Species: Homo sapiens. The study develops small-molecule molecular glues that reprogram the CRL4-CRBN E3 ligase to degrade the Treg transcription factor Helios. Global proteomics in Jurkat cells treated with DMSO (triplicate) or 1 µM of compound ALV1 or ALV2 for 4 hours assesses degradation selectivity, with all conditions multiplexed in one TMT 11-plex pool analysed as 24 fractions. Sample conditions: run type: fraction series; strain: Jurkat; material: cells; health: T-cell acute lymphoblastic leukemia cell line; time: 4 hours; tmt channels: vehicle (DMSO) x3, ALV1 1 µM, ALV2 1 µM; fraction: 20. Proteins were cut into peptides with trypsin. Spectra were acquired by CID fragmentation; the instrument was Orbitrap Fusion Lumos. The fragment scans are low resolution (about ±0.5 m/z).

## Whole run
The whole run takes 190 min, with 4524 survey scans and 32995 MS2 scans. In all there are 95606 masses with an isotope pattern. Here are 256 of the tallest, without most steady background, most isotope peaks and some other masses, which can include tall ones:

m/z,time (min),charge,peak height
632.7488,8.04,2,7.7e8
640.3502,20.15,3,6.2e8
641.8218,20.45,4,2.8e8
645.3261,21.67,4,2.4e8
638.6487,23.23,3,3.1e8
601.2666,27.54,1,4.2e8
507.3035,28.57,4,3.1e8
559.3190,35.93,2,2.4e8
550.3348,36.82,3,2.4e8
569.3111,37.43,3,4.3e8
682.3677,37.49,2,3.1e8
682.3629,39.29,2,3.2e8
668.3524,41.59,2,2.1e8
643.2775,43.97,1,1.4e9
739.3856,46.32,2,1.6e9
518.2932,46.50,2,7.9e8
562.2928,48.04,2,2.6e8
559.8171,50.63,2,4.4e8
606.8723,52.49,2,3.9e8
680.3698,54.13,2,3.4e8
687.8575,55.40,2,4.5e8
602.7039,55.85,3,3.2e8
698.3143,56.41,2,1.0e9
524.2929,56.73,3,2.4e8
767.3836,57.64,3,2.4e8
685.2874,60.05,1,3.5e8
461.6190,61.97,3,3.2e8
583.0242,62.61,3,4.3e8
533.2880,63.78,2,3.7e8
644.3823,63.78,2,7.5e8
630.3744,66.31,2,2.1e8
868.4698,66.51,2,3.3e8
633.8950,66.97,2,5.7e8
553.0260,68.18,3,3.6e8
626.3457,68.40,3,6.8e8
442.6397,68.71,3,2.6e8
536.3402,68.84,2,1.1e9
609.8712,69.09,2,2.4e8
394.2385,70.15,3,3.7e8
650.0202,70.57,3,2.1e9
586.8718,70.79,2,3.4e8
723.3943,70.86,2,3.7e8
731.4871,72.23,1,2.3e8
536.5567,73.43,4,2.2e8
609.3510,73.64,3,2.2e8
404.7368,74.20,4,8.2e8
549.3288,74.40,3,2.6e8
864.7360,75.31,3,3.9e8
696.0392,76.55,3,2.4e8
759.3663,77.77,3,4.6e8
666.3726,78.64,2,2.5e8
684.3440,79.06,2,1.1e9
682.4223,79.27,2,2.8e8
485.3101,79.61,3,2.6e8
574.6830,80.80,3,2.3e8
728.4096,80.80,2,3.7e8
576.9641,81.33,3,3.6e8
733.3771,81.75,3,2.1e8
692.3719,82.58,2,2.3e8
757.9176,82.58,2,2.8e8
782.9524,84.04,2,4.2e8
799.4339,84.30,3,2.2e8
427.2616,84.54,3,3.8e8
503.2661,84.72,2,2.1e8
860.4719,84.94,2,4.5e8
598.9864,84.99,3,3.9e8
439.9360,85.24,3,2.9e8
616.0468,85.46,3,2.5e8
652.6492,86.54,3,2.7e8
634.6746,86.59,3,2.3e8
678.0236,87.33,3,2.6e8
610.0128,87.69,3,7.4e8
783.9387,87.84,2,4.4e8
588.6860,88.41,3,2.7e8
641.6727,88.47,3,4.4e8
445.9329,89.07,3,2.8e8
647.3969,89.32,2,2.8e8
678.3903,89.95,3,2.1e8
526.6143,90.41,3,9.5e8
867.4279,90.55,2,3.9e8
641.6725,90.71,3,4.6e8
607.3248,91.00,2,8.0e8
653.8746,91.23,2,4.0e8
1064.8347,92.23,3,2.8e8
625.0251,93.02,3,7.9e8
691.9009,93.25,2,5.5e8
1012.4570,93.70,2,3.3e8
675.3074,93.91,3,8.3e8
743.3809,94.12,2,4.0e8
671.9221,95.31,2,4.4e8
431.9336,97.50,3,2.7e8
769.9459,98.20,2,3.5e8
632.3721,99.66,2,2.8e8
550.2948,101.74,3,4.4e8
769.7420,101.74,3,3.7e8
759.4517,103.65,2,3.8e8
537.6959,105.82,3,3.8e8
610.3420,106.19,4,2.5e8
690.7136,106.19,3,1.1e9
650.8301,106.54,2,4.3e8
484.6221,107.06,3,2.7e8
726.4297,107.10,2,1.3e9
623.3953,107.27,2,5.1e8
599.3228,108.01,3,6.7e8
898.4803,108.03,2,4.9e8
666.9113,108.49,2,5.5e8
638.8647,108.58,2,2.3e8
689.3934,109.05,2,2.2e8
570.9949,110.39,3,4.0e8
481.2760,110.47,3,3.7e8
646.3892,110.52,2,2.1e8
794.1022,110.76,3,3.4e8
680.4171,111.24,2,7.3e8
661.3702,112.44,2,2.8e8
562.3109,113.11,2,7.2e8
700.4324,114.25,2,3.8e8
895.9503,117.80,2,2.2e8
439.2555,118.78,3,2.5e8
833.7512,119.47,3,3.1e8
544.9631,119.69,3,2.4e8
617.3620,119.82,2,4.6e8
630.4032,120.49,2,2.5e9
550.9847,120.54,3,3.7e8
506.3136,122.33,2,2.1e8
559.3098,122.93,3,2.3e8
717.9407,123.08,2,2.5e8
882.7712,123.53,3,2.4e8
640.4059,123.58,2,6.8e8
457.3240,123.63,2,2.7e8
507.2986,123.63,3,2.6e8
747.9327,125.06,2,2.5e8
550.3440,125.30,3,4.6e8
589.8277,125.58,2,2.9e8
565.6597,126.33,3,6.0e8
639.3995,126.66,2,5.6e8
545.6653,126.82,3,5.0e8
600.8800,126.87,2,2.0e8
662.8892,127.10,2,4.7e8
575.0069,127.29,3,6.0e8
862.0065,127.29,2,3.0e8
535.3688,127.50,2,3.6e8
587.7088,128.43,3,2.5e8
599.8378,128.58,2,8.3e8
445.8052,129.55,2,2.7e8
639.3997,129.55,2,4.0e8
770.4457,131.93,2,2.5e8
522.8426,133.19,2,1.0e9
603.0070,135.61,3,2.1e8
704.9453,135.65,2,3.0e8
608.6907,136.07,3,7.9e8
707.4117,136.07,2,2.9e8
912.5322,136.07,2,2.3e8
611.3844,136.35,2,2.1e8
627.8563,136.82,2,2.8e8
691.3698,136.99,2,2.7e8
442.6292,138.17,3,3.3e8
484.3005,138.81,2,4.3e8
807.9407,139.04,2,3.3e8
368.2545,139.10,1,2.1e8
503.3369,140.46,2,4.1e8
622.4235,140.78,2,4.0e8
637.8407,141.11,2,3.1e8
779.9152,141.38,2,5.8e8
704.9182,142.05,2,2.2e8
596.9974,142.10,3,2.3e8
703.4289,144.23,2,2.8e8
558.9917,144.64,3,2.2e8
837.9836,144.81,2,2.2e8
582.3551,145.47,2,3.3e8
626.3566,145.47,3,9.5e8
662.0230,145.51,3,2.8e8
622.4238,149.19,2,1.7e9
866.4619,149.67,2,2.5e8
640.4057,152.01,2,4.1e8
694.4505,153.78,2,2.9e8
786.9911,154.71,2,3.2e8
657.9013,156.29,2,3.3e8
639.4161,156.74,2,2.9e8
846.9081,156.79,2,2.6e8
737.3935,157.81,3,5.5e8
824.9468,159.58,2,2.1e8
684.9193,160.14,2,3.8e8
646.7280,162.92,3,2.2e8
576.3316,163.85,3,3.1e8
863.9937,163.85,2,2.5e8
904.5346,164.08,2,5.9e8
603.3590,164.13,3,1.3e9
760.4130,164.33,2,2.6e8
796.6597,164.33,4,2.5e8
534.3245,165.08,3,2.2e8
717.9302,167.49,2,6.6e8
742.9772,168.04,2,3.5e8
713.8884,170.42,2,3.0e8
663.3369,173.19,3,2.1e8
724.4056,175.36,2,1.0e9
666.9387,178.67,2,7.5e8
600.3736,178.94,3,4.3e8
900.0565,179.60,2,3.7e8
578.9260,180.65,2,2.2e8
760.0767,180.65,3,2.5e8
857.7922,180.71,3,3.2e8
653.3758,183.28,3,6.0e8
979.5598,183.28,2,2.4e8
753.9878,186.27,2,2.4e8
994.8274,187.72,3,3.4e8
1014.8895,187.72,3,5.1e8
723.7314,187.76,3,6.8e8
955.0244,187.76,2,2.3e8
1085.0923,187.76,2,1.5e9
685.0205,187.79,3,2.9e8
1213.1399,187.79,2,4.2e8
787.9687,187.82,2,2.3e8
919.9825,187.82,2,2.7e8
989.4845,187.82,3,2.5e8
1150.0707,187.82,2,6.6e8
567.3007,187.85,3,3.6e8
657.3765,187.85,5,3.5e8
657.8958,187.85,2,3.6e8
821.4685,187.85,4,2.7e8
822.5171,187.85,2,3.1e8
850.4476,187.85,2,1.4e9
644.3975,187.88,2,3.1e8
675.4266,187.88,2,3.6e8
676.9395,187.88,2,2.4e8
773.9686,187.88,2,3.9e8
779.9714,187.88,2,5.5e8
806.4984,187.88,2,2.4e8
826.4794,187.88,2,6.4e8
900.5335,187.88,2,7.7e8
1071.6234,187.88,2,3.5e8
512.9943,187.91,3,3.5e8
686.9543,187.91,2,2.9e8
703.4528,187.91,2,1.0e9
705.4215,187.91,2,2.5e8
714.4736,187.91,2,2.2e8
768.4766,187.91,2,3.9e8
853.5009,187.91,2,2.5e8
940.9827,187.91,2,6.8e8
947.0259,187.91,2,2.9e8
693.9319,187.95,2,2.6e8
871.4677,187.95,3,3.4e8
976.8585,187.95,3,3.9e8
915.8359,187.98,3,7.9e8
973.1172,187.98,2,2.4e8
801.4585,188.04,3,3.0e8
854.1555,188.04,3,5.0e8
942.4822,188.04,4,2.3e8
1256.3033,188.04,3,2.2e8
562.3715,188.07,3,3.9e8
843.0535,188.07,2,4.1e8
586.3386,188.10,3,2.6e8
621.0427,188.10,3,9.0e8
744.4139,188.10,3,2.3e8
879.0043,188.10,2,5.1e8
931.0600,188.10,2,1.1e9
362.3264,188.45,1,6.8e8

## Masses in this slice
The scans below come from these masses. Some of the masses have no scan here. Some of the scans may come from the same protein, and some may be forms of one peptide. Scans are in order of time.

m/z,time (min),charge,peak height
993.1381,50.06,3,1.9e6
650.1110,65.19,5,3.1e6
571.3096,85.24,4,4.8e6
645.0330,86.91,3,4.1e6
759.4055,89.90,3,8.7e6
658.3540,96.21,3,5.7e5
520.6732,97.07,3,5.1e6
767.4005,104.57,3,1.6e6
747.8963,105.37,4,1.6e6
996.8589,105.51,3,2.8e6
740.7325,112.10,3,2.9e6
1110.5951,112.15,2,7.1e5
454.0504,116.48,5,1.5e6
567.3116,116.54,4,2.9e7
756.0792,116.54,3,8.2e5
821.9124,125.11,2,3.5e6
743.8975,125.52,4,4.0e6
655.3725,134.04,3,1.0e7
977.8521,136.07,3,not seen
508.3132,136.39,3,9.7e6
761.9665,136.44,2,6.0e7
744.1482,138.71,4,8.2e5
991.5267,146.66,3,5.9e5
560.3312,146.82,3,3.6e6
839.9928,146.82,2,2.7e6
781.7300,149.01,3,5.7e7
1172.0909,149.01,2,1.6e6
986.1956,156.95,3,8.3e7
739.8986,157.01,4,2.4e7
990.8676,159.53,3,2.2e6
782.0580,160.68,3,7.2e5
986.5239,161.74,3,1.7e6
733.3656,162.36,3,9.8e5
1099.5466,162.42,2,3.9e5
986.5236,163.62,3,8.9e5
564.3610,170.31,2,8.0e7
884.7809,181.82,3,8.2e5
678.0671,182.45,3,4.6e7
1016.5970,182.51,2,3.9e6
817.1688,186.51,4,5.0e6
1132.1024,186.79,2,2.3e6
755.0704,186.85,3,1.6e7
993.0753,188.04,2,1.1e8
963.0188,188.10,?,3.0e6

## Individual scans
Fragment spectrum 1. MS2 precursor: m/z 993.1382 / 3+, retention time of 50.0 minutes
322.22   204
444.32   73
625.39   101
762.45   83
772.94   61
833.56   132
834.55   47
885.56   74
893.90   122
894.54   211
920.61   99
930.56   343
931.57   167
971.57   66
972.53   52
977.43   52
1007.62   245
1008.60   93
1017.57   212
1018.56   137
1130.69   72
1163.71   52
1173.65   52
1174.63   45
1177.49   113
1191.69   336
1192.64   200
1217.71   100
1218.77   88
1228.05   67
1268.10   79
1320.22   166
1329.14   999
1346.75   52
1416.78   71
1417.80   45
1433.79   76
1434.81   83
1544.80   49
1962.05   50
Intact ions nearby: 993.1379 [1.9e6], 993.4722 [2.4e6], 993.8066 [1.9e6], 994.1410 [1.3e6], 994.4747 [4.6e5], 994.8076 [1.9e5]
Annotated peaks: y2 322.22, b2 444.32, y5 625.39, y6 762.45, b6 or y7 833.56, y16^2 893.90, b7 920.61, y8 930.56, y8 M+1 931.57, b8 1007.62, b8 M+1 1008.60, y9 1017.57, y9 M+1 1018.56, y10 1130.69, a10 1163.71, b10-H2O 1173.65, b21^2 1177.49, b10 1191.69, b10 M+1 1192.64, y11 1217.71, y11 M+1 1218.77, b22^2 1228.05, y12 1346.75, b12 1416.78, b12 M+1 1417.80, y13 1433.79, y13 M+1 1434.81
Peptide candidates:
  (tmt)-VDSSTNSSPSPQQSESLSPAHTSDFR | 99%
Protein: B-cell CLL/lymphoma 7 protein family member B (BCL7B, Q9BQE9)

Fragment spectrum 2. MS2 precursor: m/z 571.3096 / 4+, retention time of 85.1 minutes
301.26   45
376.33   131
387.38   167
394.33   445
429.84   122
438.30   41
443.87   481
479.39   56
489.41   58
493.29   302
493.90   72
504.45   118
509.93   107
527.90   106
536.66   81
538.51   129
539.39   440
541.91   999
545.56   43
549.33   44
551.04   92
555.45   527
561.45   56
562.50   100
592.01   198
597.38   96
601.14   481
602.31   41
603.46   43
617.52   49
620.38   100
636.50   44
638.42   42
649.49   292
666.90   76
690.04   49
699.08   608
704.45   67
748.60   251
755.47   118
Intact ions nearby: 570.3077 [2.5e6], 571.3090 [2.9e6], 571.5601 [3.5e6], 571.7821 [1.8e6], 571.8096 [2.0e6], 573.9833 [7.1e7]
Annotated peaks: b3^2 301.26, y1 376.33, y4^2 387.38, b4^2 394.33, b5^2 443.87, y2 489.41, b6^2 or y6^2 493.29, b7-H2O^2 527.90, b7^2 536.66, y7^2 541.91, b8-H2O^2 592.01, b8^2 or b3 601.14, y9^2 or b9^2 649.49, y10^2 699.08, y11^2 748.60, b11^2 or y4-H2O 755.47
Peptide candidates:
  (tmt)-YAHWVVSQPPDM(ox)HLK(tmt) | 99%
Protein: Transportin-2 (TNPO2, O14787)

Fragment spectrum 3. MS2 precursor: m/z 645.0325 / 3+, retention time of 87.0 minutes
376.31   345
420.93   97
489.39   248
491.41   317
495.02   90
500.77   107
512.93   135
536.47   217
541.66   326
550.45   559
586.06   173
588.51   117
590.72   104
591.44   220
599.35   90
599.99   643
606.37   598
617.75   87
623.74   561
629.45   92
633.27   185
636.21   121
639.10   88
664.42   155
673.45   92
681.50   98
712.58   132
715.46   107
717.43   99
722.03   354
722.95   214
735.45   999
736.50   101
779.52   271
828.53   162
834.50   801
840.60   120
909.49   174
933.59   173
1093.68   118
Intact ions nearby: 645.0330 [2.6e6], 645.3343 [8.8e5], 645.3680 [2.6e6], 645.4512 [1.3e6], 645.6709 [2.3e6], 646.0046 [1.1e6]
Annotated peaks: y1 376.31, b5^2 420.93, y2 491.41, b6^2 500.77, b7^2 550.45, b8^2 599.99, y3 606.37, precursor-H2O^3 639.10, b9^2 664.42, b4 712.58, y4-H2O 717.43, b10^2 722.03, y4 735.45, y4 M+1 736.50, b11^2 or y11-H2O^2 779.52, y5 834.50, b5 840.60, y6 933.59, y7 1093.68
Peptide candidates:
  K(tmt)LQIQC(cam)VVEDDK(tmt) | 55%
  (tmt)-KLQIQC(cam)VVEDDK(tmt) | 45%
Protein: Elongation factor 1-delta (EEF1D, P29692) (or a close relative)

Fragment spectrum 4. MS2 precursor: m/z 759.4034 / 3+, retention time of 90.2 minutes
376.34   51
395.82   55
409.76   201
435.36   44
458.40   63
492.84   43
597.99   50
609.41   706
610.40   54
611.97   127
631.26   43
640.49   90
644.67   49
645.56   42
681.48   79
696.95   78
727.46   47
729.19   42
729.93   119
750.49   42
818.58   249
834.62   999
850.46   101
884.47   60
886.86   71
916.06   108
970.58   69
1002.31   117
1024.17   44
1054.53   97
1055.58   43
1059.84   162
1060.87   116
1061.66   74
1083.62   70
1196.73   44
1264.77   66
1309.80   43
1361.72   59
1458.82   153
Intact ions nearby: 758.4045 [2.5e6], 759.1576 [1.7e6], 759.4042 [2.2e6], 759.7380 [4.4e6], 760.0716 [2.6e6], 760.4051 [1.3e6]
Annotated peaks: b3^2 409.76, b4^2 458.40, y5 609.41, y5 M+1 610.40, b7^2 611.97, b8^2 640.49, y12^2 681.48, b9^2 696.95, y13^2 729.93, b3 818.58, b11^2 834.62, y7 884.47, b12^2 916.06, y9 1054.53, y9 M+1 1055.58, y11 1264.77, y12 1361.72, y13 1458.82
Peptide candidates:
  (tmt)-C(cam)AK(tmt)PPPLGLC(cam)DYPSSR | 99%
Protein: Tubulin--tyrosine ligase-like protein 12 (TTLL12, Q14166)

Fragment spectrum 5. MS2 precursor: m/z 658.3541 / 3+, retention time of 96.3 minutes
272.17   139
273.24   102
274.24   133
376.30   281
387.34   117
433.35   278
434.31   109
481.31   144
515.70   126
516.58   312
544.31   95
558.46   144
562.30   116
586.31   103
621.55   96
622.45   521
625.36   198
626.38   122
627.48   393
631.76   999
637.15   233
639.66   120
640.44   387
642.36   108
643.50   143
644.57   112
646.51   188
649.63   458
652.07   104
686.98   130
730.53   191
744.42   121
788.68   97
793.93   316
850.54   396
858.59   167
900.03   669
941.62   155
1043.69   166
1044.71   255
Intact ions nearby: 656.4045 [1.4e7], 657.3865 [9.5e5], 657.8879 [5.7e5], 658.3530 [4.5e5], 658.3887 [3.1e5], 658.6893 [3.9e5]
Annotated peaks: y2 274.24, y3 387.34, b3 516.58, b9^2 558.46, b4-NH3 627.48, b11^2 686.98, y6 730.53, b12^2 744.42, b6 788.68, b13^2 793.93, b14^2 850.54, y7 858.59, b15^2 900.03
Peptide candidates:
  (tmt)-AQSQSGVDLQEDVLVR | 99%
Protein: Unconventional myosin-IXa (MYO9A, B2RTY4)

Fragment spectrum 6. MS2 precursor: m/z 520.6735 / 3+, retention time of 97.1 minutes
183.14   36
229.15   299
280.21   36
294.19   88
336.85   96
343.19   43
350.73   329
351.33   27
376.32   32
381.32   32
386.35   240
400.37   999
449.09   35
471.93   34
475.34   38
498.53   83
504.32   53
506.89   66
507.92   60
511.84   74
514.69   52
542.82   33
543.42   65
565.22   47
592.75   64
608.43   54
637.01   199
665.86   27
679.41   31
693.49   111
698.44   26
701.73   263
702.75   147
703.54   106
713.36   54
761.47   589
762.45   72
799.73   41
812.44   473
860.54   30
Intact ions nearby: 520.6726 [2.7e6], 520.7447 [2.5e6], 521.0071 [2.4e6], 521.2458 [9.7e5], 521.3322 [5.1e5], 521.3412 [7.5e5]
Annotated peaks: b1^2 294.19, b2^2 350.73, y7^2 381.32, b3^2 400.37, b5^2 498.53, y5 565.22, b7^2 608.43, b8^2 637.01, b9^2 693.49, y7 761.47, y7 M+1 762.45, y8 860.54
Peptide candidates:
  (tmt)-K(tmt)LVPVGYGIR | 99%
Protein: Elongation factor 1-delta (EEF1D, P29692)

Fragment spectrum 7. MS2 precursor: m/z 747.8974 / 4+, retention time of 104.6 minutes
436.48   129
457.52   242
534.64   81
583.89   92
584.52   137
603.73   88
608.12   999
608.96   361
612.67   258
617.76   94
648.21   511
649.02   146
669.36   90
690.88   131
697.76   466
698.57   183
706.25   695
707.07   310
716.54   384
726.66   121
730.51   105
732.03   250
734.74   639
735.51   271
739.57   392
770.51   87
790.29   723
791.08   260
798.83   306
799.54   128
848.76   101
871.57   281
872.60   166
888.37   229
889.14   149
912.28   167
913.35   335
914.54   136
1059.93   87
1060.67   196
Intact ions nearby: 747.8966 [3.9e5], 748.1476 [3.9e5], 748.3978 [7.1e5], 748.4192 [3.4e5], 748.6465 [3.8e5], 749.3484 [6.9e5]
Annotated peaks: y8^2 457.52, y11^2 608.12, b14^2 697.76, y13^2 706.25, y14^2 734.74, b7 770.51, b16^2 790.29, y15^2 798.83, y7-NH3 799.54, b8 871.57, b8 M+1 872.60, b18^2 888.37, y18^2 912.28, y8 913.35, y8 M+1 914.54, y21^2 1059.93, y9 1060.67
Peptide candidates:
  (tmt)-AVQGGGATPVVGAVQGPVPGM(ox)PPM(ox)TQAPR | 90%
Protein: U1 small nuclear ribonucleoprotein A (SNRPA, P09012)

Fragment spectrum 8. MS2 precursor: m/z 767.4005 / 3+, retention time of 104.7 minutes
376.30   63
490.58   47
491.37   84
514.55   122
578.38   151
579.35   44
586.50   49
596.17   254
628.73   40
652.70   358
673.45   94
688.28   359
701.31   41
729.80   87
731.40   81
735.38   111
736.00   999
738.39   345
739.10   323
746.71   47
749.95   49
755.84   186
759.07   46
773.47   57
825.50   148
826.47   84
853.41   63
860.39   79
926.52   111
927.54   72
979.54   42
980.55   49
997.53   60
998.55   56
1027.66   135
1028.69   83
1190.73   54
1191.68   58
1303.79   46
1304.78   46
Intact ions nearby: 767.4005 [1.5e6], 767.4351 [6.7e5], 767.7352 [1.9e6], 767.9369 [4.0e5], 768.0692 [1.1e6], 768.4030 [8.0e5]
Annotated peaks: y1 376.30, y2 491.37, b8^2 514.55, y3 578.38, y3 M+1 579.35, b9^2 596.17, b10^2 652.70, b4 673.45, b11^2 688.28, y4 738.39, y5 825.50, y5 M+1 826.47, y6 926.52, y6 M+1 927.54, y7-H2O 979.54, y7-NH3 980.55, y7 997.53, b8 1027.66, b8 M+1 1028.69, b9 1190.73, b10 1303.79, b10 M+1 1304.78
Peptide candidates:
  (tmt)-VQTDPSGIYIATSC(cam)SDK(tmt) | 99%
Protein: Mitogen-activated protein kinase-binding protein 1 (MAPKBP1, O60336)

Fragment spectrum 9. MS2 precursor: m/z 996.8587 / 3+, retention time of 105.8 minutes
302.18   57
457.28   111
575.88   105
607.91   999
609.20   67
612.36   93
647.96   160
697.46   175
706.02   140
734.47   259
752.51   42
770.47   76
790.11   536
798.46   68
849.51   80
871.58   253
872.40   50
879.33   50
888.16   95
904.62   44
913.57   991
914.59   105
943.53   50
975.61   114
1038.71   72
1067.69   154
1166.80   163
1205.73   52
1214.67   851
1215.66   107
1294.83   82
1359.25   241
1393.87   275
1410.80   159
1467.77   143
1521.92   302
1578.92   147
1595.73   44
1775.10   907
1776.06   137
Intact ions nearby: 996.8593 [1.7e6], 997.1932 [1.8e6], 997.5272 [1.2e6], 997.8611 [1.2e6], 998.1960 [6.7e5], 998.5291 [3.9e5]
Same neutral mass as scan 7, at another charge. Shared peaks include scan 7's b14^2, b16^2, b18^2, y8, y8^2, y11^2, y13^2 and y14^2.
Annotated peaks: y8^2 457.28, y11^2 607.91, b12^2 612.36, b13^2 647.96, b14^2 697.46, y13^2 706.02, y14^2 734.47, b7 770.47, b16^2 790.11, b8 871.58, b8 M+1 872.40, b18-H2O^2 879.33, b18^2 888.16, y8 913.57, y8 M+1 914.59, b21^2 1038.71, b10 1067.69, b11 1166.80, b12-H2O 1205.73, y11 1214.67, y11 M+1 1215.66, b13 1294.83, b27^2 1359.25, b14 1393.87, y13 1410.80, y14 1467.77, b15 1521.92, b16 1578.92, y15 1595.73, b18 1775.10, b18 M+1 1776.06
Peptide candidates:
  (tmt)-AVQGGGATPVVGAVQGPVPGM(ox)PPM(ox)TQAPR | 90%
Protein: U1 small nuclear ribonucleoprotein A (SNRPA, P09012)

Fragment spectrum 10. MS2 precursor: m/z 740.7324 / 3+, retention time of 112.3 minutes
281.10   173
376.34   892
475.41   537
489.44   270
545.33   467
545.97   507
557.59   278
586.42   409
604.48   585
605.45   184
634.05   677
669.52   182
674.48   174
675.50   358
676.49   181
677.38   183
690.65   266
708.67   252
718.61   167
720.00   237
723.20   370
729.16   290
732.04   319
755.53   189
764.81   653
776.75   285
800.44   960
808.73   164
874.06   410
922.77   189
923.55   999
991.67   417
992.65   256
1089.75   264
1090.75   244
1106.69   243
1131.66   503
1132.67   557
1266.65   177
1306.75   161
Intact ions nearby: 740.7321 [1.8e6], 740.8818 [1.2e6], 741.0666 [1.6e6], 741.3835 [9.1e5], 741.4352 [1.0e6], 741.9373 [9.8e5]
Annotated peaks: y1 376.34, y2 475.41, y8^2 545.33, b8-H2O^2 557.59, b3 586.42, y3 604.48, y3 M+1 605.45, y4 675.50, y4 M+1 676.49, b11^2 723.20, y7 992.65, y8 1089.75, b8 1131.66
Peptide candidates:
  (tmt)-QEVPAFTEPDTTAEVK(tmt) | 99%
Protein: Activating signal cointegrator 1 (TRIP4, Q15650)

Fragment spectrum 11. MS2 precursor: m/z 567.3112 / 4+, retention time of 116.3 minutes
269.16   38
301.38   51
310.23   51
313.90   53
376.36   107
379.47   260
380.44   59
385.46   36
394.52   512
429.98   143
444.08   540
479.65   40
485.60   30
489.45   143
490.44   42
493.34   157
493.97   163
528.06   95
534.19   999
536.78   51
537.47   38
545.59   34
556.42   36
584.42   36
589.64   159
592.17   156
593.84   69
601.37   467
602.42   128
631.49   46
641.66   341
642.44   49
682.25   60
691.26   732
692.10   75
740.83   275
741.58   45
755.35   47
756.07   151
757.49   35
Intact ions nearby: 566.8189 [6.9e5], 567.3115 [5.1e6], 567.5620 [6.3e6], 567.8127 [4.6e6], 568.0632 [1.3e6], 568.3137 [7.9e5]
Relative to scan 2, this peptide measures about 15.99 Da lighter. Recurring here: scan 2's b4^2, b5^2, y1 and y2. Shifted by that mass, divided by the ion's charge: scan 2's y4^2 to 379.47, y7^2 to 534.19, y10^2 to 691.26, y11^2 to 740.83.
Annotated peaks: y1 376.36, y4^2 379.47, b4^2 394.52, b5^2 444.08, y2 489.45, y2 M+1 490.44, b6^2 493.34, b7-H2O^2 528.06, y7^2 534.19, b8-H2O^2 592.17, b3 601.37, b3 M+1 602.42, y9^2 641.66, y10^2 691.26, y11^2 740.83, y4 757.49
Peptide candidates:
  (tmt)-YAHWVVSQPPDMHLK(tmt) | 99%
Protein: Transportin-2 (TNPO2, O14787)

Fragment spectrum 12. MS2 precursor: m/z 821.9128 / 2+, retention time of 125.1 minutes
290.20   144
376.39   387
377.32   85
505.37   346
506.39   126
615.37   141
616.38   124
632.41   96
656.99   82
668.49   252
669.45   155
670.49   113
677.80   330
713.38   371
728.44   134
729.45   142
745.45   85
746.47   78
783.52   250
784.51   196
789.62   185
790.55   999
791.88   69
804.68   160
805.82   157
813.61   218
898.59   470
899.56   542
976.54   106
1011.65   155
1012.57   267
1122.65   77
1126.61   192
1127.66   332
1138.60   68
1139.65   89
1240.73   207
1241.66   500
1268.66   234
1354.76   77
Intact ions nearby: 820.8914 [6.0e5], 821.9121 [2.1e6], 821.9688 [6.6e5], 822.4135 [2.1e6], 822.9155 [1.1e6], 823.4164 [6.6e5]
Annotated peaks: b3 290.20, y1 376.39, y1 M+1 377.32, y2 505.37, b6-NH3 615.37, b6 632.41, y3 668.49, y9^2 677.80, b7-NH3 728.44, b7 745.45, y4 783.52, y5 898.59, y6 1011.65, y7 1126.61, b10 1138.60, y8 1240.73
Peptide candidates:
  AFALNDLDDYEK(tmt) | 99%
Protein: Tubulin--tyrosine ligase-like protein 12 (TTLL12, Q14166)

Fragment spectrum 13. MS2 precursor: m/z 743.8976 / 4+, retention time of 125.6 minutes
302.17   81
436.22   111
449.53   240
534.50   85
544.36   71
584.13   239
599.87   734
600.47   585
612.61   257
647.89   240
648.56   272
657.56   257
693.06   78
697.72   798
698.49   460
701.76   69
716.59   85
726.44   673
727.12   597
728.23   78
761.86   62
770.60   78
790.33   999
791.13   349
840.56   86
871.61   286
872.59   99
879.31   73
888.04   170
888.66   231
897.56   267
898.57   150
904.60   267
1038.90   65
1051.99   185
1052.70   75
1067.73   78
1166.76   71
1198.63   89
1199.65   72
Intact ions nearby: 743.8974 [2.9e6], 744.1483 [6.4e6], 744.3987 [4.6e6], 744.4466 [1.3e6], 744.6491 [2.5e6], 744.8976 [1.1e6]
Compared with scan 9, the neutral mass is about 15.99 Da lighter. Shared peaks include that scan's b7, b8, b10, b11, b12^2, b14^2, b18^2 and b21^2. Shifted by that mass, divided by the ion's charge: that scan's y8 to 897.56, y8^2 to 449.53, y11 to 1198.63, y11^2 to 599.87, y14^2 to 726.44.
Annotated peaks: y8^2 449.53, b10^2 534.50, b11^2 584.13, y11^2 599.87, b12^2 612.61, b14^2 697.72, y14^2 726.44, b15^2 761.86, b7 770.60, b16^2 or y15^2 790.33, b8 871.61, b8 M+1 872.59, b18^2 888.04, y8 897.56, y8 M+1 898.57, b21^2 1038.90, y21^2 1051.99, b10 1067.73, b11 1166.76, y11 1198.63, y11 M+1 1199.65
Peptide candidates:
  (tmt)-AVQGGGATPVVGAVQGPVPGM(ox)PPMTQAPR | 90%
Protein: U1 small nuclear ribonucleoprotein A (SNRPA, P09012)

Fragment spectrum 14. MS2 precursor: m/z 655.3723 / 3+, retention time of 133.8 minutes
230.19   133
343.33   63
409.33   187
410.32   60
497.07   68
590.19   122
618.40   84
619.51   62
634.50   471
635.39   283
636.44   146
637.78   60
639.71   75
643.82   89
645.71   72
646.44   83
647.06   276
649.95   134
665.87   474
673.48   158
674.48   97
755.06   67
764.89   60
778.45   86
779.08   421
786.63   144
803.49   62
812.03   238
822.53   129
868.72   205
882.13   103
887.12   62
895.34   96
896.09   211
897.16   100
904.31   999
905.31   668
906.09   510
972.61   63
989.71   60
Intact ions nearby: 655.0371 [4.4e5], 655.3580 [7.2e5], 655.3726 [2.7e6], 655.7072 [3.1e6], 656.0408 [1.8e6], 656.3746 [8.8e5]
Annotated peaks: b1 343.33, y3 409.33, y3 M+1 410.32, y6^2 497.07, y7^2 590.19, y5-NH3 618.40, y8^2 646.44, b7^2 665.87, b4 673.48, b9^2 778.45, b5 786.63, b6 972.61
Peptide candidates:
  (tmt)-LNSELWK(tmt)PESFR | 99%
Protein: Lysine-specific demethylase 3A (KDM3A, Q9Y4C1)

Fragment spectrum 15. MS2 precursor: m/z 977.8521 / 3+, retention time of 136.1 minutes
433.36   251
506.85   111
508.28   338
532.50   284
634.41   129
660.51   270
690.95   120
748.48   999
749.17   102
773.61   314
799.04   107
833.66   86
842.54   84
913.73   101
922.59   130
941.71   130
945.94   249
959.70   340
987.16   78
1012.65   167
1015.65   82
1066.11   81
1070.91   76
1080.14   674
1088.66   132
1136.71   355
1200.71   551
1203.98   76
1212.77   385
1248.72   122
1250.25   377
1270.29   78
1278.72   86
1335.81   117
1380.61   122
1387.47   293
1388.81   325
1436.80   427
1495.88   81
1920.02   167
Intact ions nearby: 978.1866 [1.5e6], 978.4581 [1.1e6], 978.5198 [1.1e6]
Annotated peaks: y2 433.36, b4^2 506.85, b2 508.28, y3 532.50, b7^2 634.41, y4 660.51, b8^2 690.95, b9^2 748.48, y5 773.61, b10^2 799.04, b11^2 842.54, b12-H2O^2 913.73, b12^2 922.59, y7-H2O 941.71, y7 959.70, b13^2 987.16, b4 1012.65, b14^2 1015.65, b15^2 1080.14, y8 1088.66, b16^2 1136.71, b17^2 1200.71, y18-H2O^2 1203.98, y18^2 1212.77, y9 1248.72, b18^2 1250.25, b19^2 1278.72, y10 1335.81, y11 1436.80, b9 1495.88, y16 1920.02
Peptide candidates:
  (tmt)-YDFK(tmt)PASIDTSC(cam)EGELQVGK(tmt) | 99%
Protein: ELL-associated factor 1 (EAF1, Q96JC9)

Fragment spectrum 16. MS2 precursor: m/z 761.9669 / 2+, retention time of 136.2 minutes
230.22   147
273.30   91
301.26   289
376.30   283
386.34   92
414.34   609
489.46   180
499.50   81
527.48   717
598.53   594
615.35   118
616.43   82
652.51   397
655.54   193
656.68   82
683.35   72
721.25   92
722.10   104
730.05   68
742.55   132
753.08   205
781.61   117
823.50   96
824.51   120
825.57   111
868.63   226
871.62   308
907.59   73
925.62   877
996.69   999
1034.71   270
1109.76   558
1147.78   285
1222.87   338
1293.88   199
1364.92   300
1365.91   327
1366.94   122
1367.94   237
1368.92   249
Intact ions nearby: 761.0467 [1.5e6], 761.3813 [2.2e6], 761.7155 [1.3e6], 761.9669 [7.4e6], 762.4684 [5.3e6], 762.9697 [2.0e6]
Annotated peaks: a1 273.30, b1 301.26, y1 376.30, a2 386.34, b2 414.34, y2 489.46, a3 499.50, b3 527.48, b4 598.53, y3 652.51, b5 655.54, b5 M+1 656.68, b6 742.55, precursor-H2O^2 753.08, y4 781.61, y5 868.63, b7 871.62, y6-H2O 907.59, y6 925.62, y7 996.69, b8 1034.71, y8 1109.76, b9 1147.78, y9 1222.87
Peptide candidates:
  (tmt)-ALLAGSEYLK(tmt) | 99%
Protein: Eukaryotic translation initiation factor 3 subunit D (EIF3D, O15371)

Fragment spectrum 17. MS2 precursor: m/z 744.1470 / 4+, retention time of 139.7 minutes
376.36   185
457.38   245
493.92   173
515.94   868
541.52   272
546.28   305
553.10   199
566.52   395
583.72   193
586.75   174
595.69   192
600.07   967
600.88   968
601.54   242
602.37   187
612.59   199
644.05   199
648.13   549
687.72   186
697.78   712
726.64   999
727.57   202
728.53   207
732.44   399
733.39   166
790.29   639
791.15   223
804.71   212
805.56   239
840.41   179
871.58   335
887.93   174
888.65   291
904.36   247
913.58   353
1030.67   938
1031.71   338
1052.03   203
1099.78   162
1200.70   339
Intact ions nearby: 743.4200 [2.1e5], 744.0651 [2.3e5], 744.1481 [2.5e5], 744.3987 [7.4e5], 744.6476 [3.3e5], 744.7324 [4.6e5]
Annotated peaks: y8^2 457.38, y11^2 600.07, b12^2 612.59, b14^2 or y13^2 697.78, y14^2 726.64, b16^2 or y15^2 790.29, y16^2 840.41, b8 871.58, b18^2 887.93, y18^2 904.36, y8 913.58, b21^2 1030.67, y21^2 1052.03
Peptide candidates:
  (tmt)-AVQGGGATPVVGAVQGPVPGMPPM(ox)TQAPR isolated at M+1 | 85%
Protein: U1 small nuclear ribonucleoprotein A (SNRPA, P09012)

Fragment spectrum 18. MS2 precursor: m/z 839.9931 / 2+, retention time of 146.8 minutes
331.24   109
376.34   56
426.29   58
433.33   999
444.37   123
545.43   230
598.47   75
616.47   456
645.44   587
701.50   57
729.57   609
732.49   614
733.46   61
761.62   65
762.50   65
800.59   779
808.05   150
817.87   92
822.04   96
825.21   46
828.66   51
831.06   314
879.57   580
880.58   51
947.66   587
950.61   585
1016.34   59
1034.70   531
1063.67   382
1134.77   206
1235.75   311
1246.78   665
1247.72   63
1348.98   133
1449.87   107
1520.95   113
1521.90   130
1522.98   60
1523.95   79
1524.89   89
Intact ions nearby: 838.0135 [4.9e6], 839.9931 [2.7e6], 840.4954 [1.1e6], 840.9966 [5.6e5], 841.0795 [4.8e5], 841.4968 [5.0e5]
Annotated peaks: b1 331.24, y1 376.34, b2-H2O 426.29, y2 433.33, b2 444.37, b3 545.43, b4-H2O 598.47, b4 616.47, y4 645.44, a5 701.50, b5 729.57, y5 732.49, y5 M+1 733.46, b6 800.59, precursor-H2O^2 831.06, y6 879.57, y6 M+1 880.58, b7 947.66, y7 950.61, b8 1034.70, y8 1063.67, y9 1134.77, y10 1235.75, b10 1246.78, b10 M+1 1247.72, y11 1348.98
Peptide candidates:
  (tmt)-TITALAFSPDGK(tmt) | 99%
Protein: Mitogen-activated protein kinase-binding protein 1 (MAPKBP1, O60336)

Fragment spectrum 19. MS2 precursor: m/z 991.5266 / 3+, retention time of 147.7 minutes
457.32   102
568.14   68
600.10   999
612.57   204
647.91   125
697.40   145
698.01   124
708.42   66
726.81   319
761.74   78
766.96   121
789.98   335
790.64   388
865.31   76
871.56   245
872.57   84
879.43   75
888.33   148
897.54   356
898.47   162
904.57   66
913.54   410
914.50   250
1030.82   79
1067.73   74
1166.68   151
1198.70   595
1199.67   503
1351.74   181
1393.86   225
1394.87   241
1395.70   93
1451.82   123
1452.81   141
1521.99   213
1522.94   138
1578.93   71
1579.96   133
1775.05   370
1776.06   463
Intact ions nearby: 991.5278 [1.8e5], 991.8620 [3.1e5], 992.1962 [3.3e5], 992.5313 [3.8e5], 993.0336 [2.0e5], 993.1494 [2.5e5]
The same neutral mass as scan 13, in a different charge state, but 22 min later. A modification may sit on another residue here, which would move the fragments between the two sites. The peaks in common include scan 13's b10, b12^2, b14^2, b15^2, b18^2, y11, y11^2 and y14^2.
Annotated peaks: y8^2 457.32, y11^2 600.10, b12^2 612.57, b13^2 647.91, b14^2 697.40, y14^2 726.81, b15^2 761.74, b16^2 789.98, y15^2 790.64, b8 871.56, b8 M+1 872.57, b18^2 888.33, y8 913.54, y8 M+1 914.50, b21^2 1030.82, b10 1067.73, y11 1198.70, y11 M+1 1199.67, b14 1393.86, y13 1394.87, y13 M+1 1395.70, y14 1451.82, b15 1521.99, b15 M+1 1522.94, b16 1578.93, y15 1579.96, b18 1775.05, b18 M+1 1776.06
Peptide candidates:
  (tmt)-AVQGGGATPVVGAVQGPVPGMPPM(ox)TQAPR | 55%
  (tmt)-AVQGGGATPVVGAVQGPVPGM(ox)PPMTQAPR | 35%
Protein: U1 small nuclear ribonucleoprotein A (SNRPA, P09012)

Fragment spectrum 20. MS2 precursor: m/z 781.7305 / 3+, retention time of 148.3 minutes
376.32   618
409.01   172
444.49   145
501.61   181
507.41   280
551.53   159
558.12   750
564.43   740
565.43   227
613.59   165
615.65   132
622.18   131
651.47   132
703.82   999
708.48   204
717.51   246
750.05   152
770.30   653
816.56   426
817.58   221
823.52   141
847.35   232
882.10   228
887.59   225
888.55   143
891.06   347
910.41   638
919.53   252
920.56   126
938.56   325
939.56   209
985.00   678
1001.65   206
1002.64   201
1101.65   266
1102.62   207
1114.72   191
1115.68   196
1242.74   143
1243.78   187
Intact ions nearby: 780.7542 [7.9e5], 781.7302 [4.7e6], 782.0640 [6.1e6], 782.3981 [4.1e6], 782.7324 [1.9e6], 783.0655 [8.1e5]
Annotated peaks: y1 376.32, b5^2 409.01, b6^2 444.49, y2 507.41, y8^2 551.53, b8^2 558.12, y3 564.43, y3 M+1 565.43, y9^2 615.65, b9^2 622.18, y4 651.47, b10^2 703.82, y5 708.48, b4 717.51, b5 816.56, b5 M+1 817.58, y6 823.52, b13^2 847.35, b6 887.59, b6 M+1 888.55, y7 938.56, y7 M+1 939.56, b7 1001.65, y8 1101.65, y8 M+1 1102.62, b8 1114.72, b9 1242.74
Peptide candidates:
  (tmt)-MQEVVANLQYDDGSGMK(tmt) | 99%
Protein: DNA damage-binding protein 1 (DDB1, Q16531)

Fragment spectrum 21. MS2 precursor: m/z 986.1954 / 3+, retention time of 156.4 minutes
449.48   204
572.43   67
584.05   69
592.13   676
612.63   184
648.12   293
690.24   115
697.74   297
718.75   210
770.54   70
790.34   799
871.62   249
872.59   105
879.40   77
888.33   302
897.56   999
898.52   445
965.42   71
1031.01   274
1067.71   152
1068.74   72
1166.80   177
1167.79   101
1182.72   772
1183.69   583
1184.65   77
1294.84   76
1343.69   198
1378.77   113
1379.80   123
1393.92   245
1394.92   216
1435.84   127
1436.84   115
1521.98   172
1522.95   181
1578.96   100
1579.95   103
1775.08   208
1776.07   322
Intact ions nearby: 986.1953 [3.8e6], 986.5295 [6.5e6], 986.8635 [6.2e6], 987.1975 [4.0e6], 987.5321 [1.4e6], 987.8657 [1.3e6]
Against scan 13, the neutral mass is about 16.00 Da lighter. Recurring here: scan 13's b10, b11, b11^2, b12^2, b14^2, b18^2, y8 and y8^2. Moved by the same mass, divided by the ion's charge: scan 13's b21^2 to 1031.01, y11 to 1182.72, y11^2 to 592.13, y14^2 to 718.75.
Annotated peaks: y8^2 449.48, y5 572.43, b11^2 584.05, y11^2 592.13, b12^2 612.63, b13^2 648.12, y13^2 690.24, b14^2 697.74, y14^2 718.75, b7 770.54, b16^2 790.34, b8 871.62, b8 M+1 872.59, b18^2 888.33, y8 897.56, y8 M+1 898.52, b20^2 965.42, b21^2 1031.01, b10 1067.71, b10 M+1 1068.74, b11 1166.80, b11 M+1 1167.79, y11 1182.72, y11 M+1 1183.69, b13 1294.84, b27^2 1343.69, y13 1378.77, b14 1393.92, b14 M+1 1394.92, y14 1435.84, y14 M+1 1436.84, b15 1521.98, b15 M+1 1522.95, b16 1578.96, b16 M+1 1579.95, b18 1775.08
Peptide candidates:
  (tmt)-AVQGGGATPVVGAVQGPVPGMPPMTQAPR | 90%
Protein: U1 small nuclear ribonucleoprotein A (SNRPA, P09012)

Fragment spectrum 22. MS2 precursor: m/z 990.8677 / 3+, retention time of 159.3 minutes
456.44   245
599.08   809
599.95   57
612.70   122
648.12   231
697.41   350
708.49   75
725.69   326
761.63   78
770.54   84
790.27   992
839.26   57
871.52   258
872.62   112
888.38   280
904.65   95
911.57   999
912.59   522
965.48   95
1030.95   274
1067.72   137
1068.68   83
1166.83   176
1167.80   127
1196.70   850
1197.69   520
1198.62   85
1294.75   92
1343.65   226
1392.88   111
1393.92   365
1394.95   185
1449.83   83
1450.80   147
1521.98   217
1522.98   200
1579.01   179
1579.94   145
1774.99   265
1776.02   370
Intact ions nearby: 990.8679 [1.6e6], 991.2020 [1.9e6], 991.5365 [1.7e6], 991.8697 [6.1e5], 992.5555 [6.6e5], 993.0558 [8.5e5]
Annotated peaks: y8^2 456.44, y11^2 599.08, b12^2 612.70, b13^2 648.12, b14^2 697.41, y14^2 725.69, b15^2 761.63, b7 770.54, b16^2 790.27, y16^2 839.26, b8 871.52, b8 M+1 872.62, b18^2 888.38, y8 911.57, y8 M+1 912.59, b20^2 965.48, b21^2 1030.95, b10 1067.72, b10 M+1 1068.68, b11 1166.83, b11 M+1 1167.80, y11 1196.70, y11 M+1 1197.69, b13 1294.75, b27^2 1343.65, y13 1392.88, b14 1393.92, b14 M+1 1394.95, y14 1449.83, b15 1521.98, b15 M+1 1522.98, b16 1579.01, b16 M+1 1579.94, b18 1774.99
Peptide candidates:
  (tmt)-AVQGGGATPVVGAVQGPVPGMPPMTQAPR(me) | 35%
Protein: U1 small nuclear ribonucleoprotein A (SNRPA, P09012), if the peptide is right

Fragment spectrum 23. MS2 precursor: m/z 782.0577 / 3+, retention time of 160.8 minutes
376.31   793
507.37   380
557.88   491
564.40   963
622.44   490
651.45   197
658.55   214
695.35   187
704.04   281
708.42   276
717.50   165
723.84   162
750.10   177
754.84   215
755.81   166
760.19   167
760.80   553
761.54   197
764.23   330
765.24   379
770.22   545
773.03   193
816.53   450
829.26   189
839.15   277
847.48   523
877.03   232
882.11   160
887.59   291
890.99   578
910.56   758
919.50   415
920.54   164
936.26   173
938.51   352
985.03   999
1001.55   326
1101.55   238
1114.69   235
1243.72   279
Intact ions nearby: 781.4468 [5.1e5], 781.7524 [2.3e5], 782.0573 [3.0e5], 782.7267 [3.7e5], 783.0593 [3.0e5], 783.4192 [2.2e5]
Relative to scan 20, the neutral mass is about 0.98 Da heavier. Recurring here: that scan's b13^2, y1, y2, y3, y4, y5, y7 and y8.
Annotated peaks: y1 376.31, y2 507.37, b8^2 557.88, y3 564.40, b9^2 622.44, y4 651.45, b10^2 704.04, y5 708.42, b4 717.50, b11^2 761.54, y12^2 765.24, b5 816.53, b13^2 847.48, b14-H2O^2 882.11, b6 887.59, b14^2 890.99, b15-H2O^2 910.56, b15^2 919.50, y7 938.51, b16^2 985.03, b7 1001.55, y8 1101.55, b8 1114.69, b9 1243.72
Peptide candidates:
  (tmt)-MQEVVANLQ(deam)YDDGSGMK(tmt) | 95%
Protein: DNA damage-binding protein 1 (DDB1, Q16531)

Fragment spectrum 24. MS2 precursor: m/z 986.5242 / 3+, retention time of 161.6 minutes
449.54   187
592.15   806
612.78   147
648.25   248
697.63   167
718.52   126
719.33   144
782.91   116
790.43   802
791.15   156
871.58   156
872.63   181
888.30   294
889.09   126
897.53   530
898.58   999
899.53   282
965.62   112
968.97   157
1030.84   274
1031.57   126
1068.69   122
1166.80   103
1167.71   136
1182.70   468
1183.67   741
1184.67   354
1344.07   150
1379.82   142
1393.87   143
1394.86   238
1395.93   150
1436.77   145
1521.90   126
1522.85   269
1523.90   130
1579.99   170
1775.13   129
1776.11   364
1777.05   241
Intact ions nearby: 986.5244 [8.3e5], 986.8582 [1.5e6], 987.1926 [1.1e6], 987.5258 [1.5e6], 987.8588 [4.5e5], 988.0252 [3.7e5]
Compared with scan 21, this peptide measures about 0.99 Da heavier. Shared peaks include scan 21's b16^2, b20^2, b27^2, y8, y8^2, y11, y11^2 and y14^2.
Annotated peaks: y8^2 449.54, y11^2 592.15, y14^2 718.52, b16^2 790.43, b8 872.63, y8 897.53, b20^2 965.62, b10 1068.69, b11 1167.71, y11 1182.70, b27^2 1344.07, b14 1394.86, b14 M+1 1395.93, b15 1522.85, b15 M+1 1523.90, b16 1579.99, b18 1776.11, b18 M+1 1777.05
Peptide candidates:
  (tmt)-AVQ(deam)GGGATPVVGAVQGPVPGMPPMTQAPR | 50%
  (tmt)-AVQGGGATPVVGAVQ(deam)GPVPGMPPMTQAPR | 20%
Protein: U1 small nuclear ribonucleoprotein A (SNRPA, P09012), if the peptide is right

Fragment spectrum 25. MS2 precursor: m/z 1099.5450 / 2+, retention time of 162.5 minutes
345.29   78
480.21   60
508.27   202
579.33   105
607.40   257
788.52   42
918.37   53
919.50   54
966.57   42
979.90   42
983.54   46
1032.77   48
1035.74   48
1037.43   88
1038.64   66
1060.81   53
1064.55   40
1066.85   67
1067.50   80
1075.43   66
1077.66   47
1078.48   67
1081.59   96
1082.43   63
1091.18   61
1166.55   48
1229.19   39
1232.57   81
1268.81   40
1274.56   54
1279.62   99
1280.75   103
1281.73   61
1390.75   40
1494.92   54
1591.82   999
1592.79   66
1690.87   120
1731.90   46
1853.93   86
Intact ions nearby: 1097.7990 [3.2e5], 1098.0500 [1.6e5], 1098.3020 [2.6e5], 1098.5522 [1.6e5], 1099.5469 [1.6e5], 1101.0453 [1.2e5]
Annotated peaks: b1 345.29, a2 480.21, b2 508.27, a3 579.33, b3 607.40, b6 919.50, y7 966.57, b7 1032.77, y8 1037.43, y9 1166.55, b9 1232.57, y10 1279.62, y11-NH3 1390.75, y13 1591.82, y13 M+1 1592.79, y14 1690.87, b13 1731.90, y15 1853.93
Peptide candidates:
  (tmt)-DYVPSQLEALQEEYER | 99%
Protein: Intraflagellar transport protein 172 homolog (IFT172, Q9UG01)

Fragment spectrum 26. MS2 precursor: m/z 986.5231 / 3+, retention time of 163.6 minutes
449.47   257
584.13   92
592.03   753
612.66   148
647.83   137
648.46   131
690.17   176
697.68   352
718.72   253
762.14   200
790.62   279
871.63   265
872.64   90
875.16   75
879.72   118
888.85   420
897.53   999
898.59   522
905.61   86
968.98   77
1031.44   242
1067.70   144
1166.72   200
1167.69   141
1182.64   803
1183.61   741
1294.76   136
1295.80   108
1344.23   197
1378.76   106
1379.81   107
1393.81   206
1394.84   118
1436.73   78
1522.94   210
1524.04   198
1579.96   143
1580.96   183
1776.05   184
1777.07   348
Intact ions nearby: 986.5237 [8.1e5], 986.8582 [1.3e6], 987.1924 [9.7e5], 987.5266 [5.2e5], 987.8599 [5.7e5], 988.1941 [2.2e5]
Against scan 21, the neutral mass is about 0.98 Da heavier. The peaks in common include scan 21's b21^2, y8, y8^2, y11, y11^2, y13, y13^2 and y14^2.
Annotated peaks: y8^2 449.47, b11^2 584.13, y11^2 592.03, b12^2 612.66, y13^2 690.17, b14^2 697.68, y14^2 718.72, b15^2 762.14, b16^2 790.62, b8 871.63, b8 M+1 872.64, b18-H2O^2 879.72, b18^2 888.85, y8 897.53, y8 M+1 898.59, b21^2 1031.44, b10 1067.70, b11 1166.72, b11 M+1 1167.69, y11 1182.64, y11 M+1 1183.61, b13 1294.76, b13 M+1 1295.80, y13 1378.76, y13 M+1 1379.81, b14 1393.81, b14 M+1 1394.84, b15 1522.94, b15 M+1 1524.04, b16 1579.96, b18 1776.05
Peptide candidates:
  (tmt)-AVQGGGATPVVGAVQ(deam)GPVPGMPPMTQAPR | 75%
  (tmt)-AVQ(deam)GGGATPVVGAVQGPVPGMPPMTQAPR | 5%
Protein: U1 small nuclear ribonucleoprotein A (SNRPA, P09012), if the peptide is right

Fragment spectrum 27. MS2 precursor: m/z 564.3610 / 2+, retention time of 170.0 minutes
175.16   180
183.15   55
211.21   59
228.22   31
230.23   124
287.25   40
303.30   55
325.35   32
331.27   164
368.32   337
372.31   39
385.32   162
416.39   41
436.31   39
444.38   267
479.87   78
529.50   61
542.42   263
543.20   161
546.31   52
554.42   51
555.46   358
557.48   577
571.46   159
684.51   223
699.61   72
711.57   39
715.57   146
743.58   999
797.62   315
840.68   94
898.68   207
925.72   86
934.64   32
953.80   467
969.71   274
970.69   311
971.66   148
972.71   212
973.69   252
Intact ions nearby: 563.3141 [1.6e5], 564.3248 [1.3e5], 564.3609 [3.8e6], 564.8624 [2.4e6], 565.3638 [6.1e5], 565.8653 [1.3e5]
Annotated peaks: y1 175.16, a1 303.30, b1 331.27, y3-NH3 368.32, y3 385.32, a2 416.39, b2 444.38, a3 529.50, y4-NH3 554.42, precursor-H2O^2 555.46, b3 557.48, y4 571.46, y5 684.51, a4 715.57, b4 743.58, y6 797.62, b5 840.68, a6 925.72, b6 953.80
Peptide candidates:
  (tmt)-TLLWPLR | 99%
Protein: Tubulin--tyrosine ligase-like protein 12 (TTLL12, Q14166)

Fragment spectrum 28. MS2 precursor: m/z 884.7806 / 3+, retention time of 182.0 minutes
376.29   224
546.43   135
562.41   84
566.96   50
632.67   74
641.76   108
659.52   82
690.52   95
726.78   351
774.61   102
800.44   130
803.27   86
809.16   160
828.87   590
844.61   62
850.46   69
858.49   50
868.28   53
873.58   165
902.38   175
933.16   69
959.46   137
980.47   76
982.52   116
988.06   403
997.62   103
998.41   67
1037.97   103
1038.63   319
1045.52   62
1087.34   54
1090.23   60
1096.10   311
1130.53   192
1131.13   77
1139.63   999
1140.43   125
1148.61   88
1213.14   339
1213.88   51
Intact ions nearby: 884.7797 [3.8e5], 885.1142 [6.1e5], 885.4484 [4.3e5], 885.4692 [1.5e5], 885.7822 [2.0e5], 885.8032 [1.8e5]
Annotated peaks: y1 or b3 376.29, y3 546.43, y9^2 641.76, y4 659.52, y11^2 726.78, y5 774.61, y12^2 800.44, y20^3 809.16, y13^2 828.87, b8 850.46, y14^2 902.38, y15^2 959.46, b9-NH3 980.47, b9 or b18^2 997.62, y17^2 1037.97
Peptide candidates:
  NNFSDTGNFGFGIQEHIDLGIK(tmt) | 99%
Protein: Large ribosomal subunit protein uL5 (RPL11, P62913)

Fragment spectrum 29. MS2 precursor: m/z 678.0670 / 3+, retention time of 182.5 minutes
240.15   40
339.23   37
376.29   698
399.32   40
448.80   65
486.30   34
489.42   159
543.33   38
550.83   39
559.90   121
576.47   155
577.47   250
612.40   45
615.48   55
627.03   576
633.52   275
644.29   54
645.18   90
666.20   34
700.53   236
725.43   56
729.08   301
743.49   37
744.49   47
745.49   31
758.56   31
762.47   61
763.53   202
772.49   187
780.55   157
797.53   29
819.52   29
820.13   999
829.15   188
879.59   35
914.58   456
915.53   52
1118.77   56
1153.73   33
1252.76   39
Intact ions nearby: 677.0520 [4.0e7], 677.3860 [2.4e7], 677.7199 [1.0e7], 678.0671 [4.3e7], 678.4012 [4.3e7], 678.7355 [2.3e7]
Annotated peaks: y1 376.29, y2 489.42, y9^2 559.90, y3 576.47, b9^2 577.47, y4-H2O 615.48, b10^2 627.03, y4 633.52, b11^2 700.53, b12^2 729.08, y5-H2O 762.47, y5-NH3 or b13-H2O^2 763.53, y5 780.55, b5-H2O 797.53, b14-H2O^2 820.13, b14^2 829.15, y6 879.59, b6 914.58, b6 M+1 915.53, y9 1118.77, b9 1153.73, b10 1252.76
Peptide candidates:
  (tmt)-LEQQSVPAAVFGSLK(tmt) | 99%
Protein: Pre-mRNA-splicing factor SYF1 (XAB2, Q9HCS7)

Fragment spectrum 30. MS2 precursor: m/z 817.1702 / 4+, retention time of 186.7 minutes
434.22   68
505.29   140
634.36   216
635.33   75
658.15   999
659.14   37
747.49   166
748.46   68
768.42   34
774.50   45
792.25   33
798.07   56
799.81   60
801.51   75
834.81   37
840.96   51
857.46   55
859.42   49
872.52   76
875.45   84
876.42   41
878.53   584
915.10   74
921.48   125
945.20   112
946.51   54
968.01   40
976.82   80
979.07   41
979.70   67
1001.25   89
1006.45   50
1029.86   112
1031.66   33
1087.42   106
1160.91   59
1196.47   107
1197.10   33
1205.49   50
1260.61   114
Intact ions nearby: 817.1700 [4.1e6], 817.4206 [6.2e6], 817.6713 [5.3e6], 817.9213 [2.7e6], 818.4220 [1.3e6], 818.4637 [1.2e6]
Annotated peaks: y3 434.22, y4 505.29, y5 634.36, y5 M+1 635.33, b8^2 658.15, y6 747.49, y6 M+1 748.46, y13-H2O^2 768.42, y14^2 834.81, y7-H2O 857.46, y7 875.45, y7 M+1 876.42, y8 946.51, b13^2 979.07, b14^2 1029.86, b15^2 1087.42, b17^2 1196.47, b18^2 1260.61
Peptide candidates:
  (tmt)-SSILLDVK(tmt)PWDDETDM(ox)AQLEAC(cam)VR | 99%
Protein: Elongation factor 1-delta (EEF1D, P29692)

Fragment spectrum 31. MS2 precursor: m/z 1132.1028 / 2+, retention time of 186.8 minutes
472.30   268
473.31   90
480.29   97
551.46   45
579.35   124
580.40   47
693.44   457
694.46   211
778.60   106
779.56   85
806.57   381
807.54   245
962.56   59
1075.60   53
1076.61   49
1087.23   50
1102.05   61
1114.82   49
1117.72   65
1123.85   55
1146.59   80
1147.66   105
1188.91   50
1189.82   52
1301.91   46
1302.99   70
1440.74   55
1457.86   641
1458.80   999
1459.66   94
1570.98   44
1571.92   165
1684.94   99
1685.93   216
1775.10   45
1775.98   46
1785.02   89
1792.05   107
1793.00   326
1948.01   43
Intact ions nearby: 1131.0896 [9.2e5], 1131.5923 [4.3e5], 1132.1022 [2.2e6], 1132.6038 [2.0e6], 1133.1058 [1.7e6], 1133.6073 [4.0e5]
Annotated peaks: y4 472.30, y4 M+1 473.31, b2 480.29, a3 551.46, b3 579.35, b3 M+1 580.40, b4 693.44, b4 M+1 694.46, a5 778.60, b5 806.57, b5 M+1 807.54, y8 962.56, y9 1075.60, b8 1117.72, y10 1146.59, b9 1188.91, b10 1301.91, y13-NH3 1440.74, y13 1457.86, y14 1570.98, y15 1684.94, b14-NH3 1775.10, b14-NH3 M+1 1775.98, b14 1792.05, a16 1948.01
Peptide candidates:
  (tmt)-SYVNLPTIALC(cam)NTDSPLR | 90%
Protein: Small ribosomal subunit protein uS2B (RPSA2, A0A8I5KQE6) (or a close relative)

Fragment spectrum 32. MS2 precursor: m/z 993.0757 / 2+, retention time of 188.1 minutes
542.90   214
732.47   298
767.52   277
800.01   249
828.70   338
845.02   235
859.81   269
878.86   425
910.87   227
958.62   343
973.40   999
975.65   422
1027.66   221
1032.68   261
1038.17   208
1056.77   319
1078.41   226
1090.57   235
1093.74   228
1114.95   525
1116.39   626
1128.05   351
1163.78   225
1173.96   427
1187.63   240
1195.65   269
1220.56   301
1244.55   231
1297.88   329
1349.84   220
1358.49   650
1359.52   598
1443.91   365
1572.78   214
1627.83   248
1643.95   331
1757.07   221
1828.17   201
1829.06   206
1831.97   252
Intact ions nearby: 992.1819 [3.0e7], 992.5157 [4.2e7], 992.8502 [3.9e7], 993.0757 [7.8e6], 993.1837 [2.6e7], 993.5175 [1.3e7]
Annotated peaks: nothing assigned
Peptide candidates: unknown

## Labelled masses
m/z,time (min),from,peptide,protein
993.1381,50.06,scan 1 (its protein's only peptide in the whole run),(tmt)-VDSSTNSSPSPQQSESLSPAHTSDFR,BCL7B (rests on one peptide)
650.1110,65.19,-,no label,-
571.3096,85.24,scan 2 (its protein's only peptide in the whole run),(tmt)-YAHWVVSQPPDM(ox)HLK(tmt),TNPO2 (rests on one peptide)
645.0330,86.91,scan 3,K(tmt)LQIQC(cam)VVEDDK(tmt) (site uncertain),EEF1D (or a close relative)
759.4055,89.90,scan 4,(tmt)-C(cam)AK(tmt)PPPLGLC(cam)DYPSSR,TTLL12
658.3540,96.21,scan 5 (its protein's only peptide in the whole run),(tmt)-AQSQSGVDLQEDVLVR,MYO9A (rests on one peptide)
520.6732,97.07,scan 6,(tmt)-K(tmt)LVPVGYGIR,EEF1D
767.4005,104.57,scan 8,(tmt)-VQTDPSGIYIATSC(cam)SDK(tmt),MAPKBP1
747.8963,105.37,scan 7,(tmt)-AVQGGGATPVVGAVQGPVPGM(ox)PPM(ox)TQAPR,SNRPA
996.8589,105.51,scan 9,(tmt)-AVQGGGATPVVGAVQGPVPGM(ox)PPM(ox)TQAPR,SNRPA
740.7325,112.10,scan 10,(tmt)-QEVPAFTEPDTTAEVK(tmt),TRIP4
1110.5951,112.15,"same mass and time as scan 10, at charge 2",(tmt)-QEVPAFTEPDTTAEVK(tmt),TRIP4
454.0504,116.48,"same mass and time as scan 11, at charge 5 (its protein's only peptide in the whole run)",(tmt)-YAHWVVSQPPDMHLK(tmt),TNPO2 (rests on one peptide)
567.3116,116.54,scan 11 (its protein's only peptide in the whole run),(tmt)-YAHWVVSQPPDMHLK(tmt),TNPO2 (rests on one peptide)
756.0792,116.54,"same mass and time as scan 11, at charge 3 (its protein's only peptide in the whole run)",(tmt)-YAHWVVSQPPDMHLK(tmt),TNPO2 (rests on one peptide)
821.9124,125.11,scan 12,AFALNDLDDYEK(tmt),TTLL12
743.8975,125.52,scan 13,(tmt)-AVQGGGATPVVGAVQGPVPGM(ox)PPMTQAPR,SNRPA
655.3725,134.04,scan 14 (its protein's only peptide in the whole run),(tmt)-LNSELWK(tmt)PESFR,KDM3A (rests on one peptide)
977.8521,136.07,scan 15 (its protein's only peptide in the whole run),(tmt)-YDFK(tmt)PASIDTSC(cam)EGELQVGK(tmt),EAF1 (rests on one peptide)
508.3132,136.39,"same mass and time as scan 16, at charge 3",(tmt)-ALLAGSEYLK(tmt),EIF3D
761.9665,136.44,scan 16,(tmt)-ALLAGSEYLK(tmt),EIF3D
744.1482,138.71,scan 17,(tmt)-AVQGGGATPVVGAVQGPVPGMPPM(ox)TQAPR isolated at M+1,SNRPA
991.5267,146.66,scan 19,(tmt)-AVQGGGATPVVGAVQGPVPGMPPM(ox)TQAPR (site uncertain),SNRPA
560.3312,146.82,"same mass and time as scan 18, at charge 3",(tmt)-TITALAFSPDGK(tmt),MAPKBP1
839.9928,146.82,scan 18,(tmt)-TITALAFSPDGK(tmt),MAPKBP1
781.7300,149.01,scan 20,(tmt)-MQEVVANLQYDDGSGMK(tmt),DDB1
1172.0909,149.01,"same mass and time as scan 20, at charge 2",(tmt)-MQEVVANLQYDDGSGMK(tmt),DDB1
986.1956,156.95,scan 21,(tmt)-AVQGGGATPVVGAVQGPVPGMPPMTQAPR,SNRPA
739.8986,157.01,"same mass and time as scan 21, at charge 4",(tmt)-AVQGGGATPVVGAVQGPVPGMPPMTQAPR,SNRPA
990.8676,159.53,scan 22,(tmt)-AVQGGGATPVVGAVQGPVPGMPPMTQAPR(me) (only a guess),"SNRPA, if the peptide is right"
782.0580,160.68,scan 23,(tmt)-MQEVVANLQ(deam)YDDGSGMK(tmt),DDB1
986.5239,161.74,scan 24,(tmt)-AVQ(deam)GGGATPVVGAVQGPVPGMPPMTQAPR (uncertain),"SNRPA, if the peptide is right"
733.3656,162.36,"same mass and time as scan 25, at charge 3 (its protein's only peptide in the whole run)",(tmt)-DYVPSQLEALQEEYER,IFT172 (rests on one peptide)
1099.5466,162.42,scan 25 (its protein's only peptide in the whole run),(tmt)-DYVPSQLEALQEEYER,IFT172 (rests on one peptide)
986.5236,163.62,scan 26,(tmt)-AVQGGGATPVVGAVQ(deam)GPVPGMPPMTQAPR (uncertain),"SNRPA, if the peptide is right"
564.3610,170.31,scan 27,(tmt)-TLLWPLR,TTLL12
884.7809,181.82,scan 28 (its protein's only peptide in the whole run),NNFSDTGNFGFGIQEHIDLGIK(tmt),RPL11 (rests on one peptide)
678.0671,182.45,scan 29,(tmt)-LEQQSVPAAVFGSLK(tmt),XAB2
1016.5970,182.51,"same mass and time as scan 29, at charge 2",(tmt)-LEQQSVPAAVFGSLK(tmt),XAB2
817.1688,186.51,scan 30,(tmt)-SSILLDVK(tmt)PWDDETDM(ox)AQLEAC(cam)VR,EEF1D
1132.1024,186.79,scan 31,(tmt)-SYVNLPTIALC(cam)NTDSPLR,RPSA2 (or a close relative)
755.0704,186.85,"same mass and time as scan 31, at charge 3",(tmt)-SYVNLPTIALC(cam)NTDSPLR,RPSA2 (or a close relative)
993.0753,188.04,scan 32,no label,-
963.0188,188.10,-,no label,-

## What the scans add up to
- Scans 3, 6 and 30: 3 peptides of Elongation factor 1-delta (EEF1D, P29692). These scans cover residues 196-219 and 232-253 of its 281 residues. 1 of the peptides could also come from a close relative.
- Scans 4, 12 and 27: 3 peptides of Tubulin--tyrosine ligase-like protein 12 (TTLL12, Q14166). These scans cover residues 224-230, 499-510 and 563-578 of its 644 residues.
- Scans 8 and 18: 2 peptides of Mitogen-activated protein kinase-binding protein 1 (MAPKBP1, O60336). These scans cover residues 92-103 and 667-683 of its 1514 residues.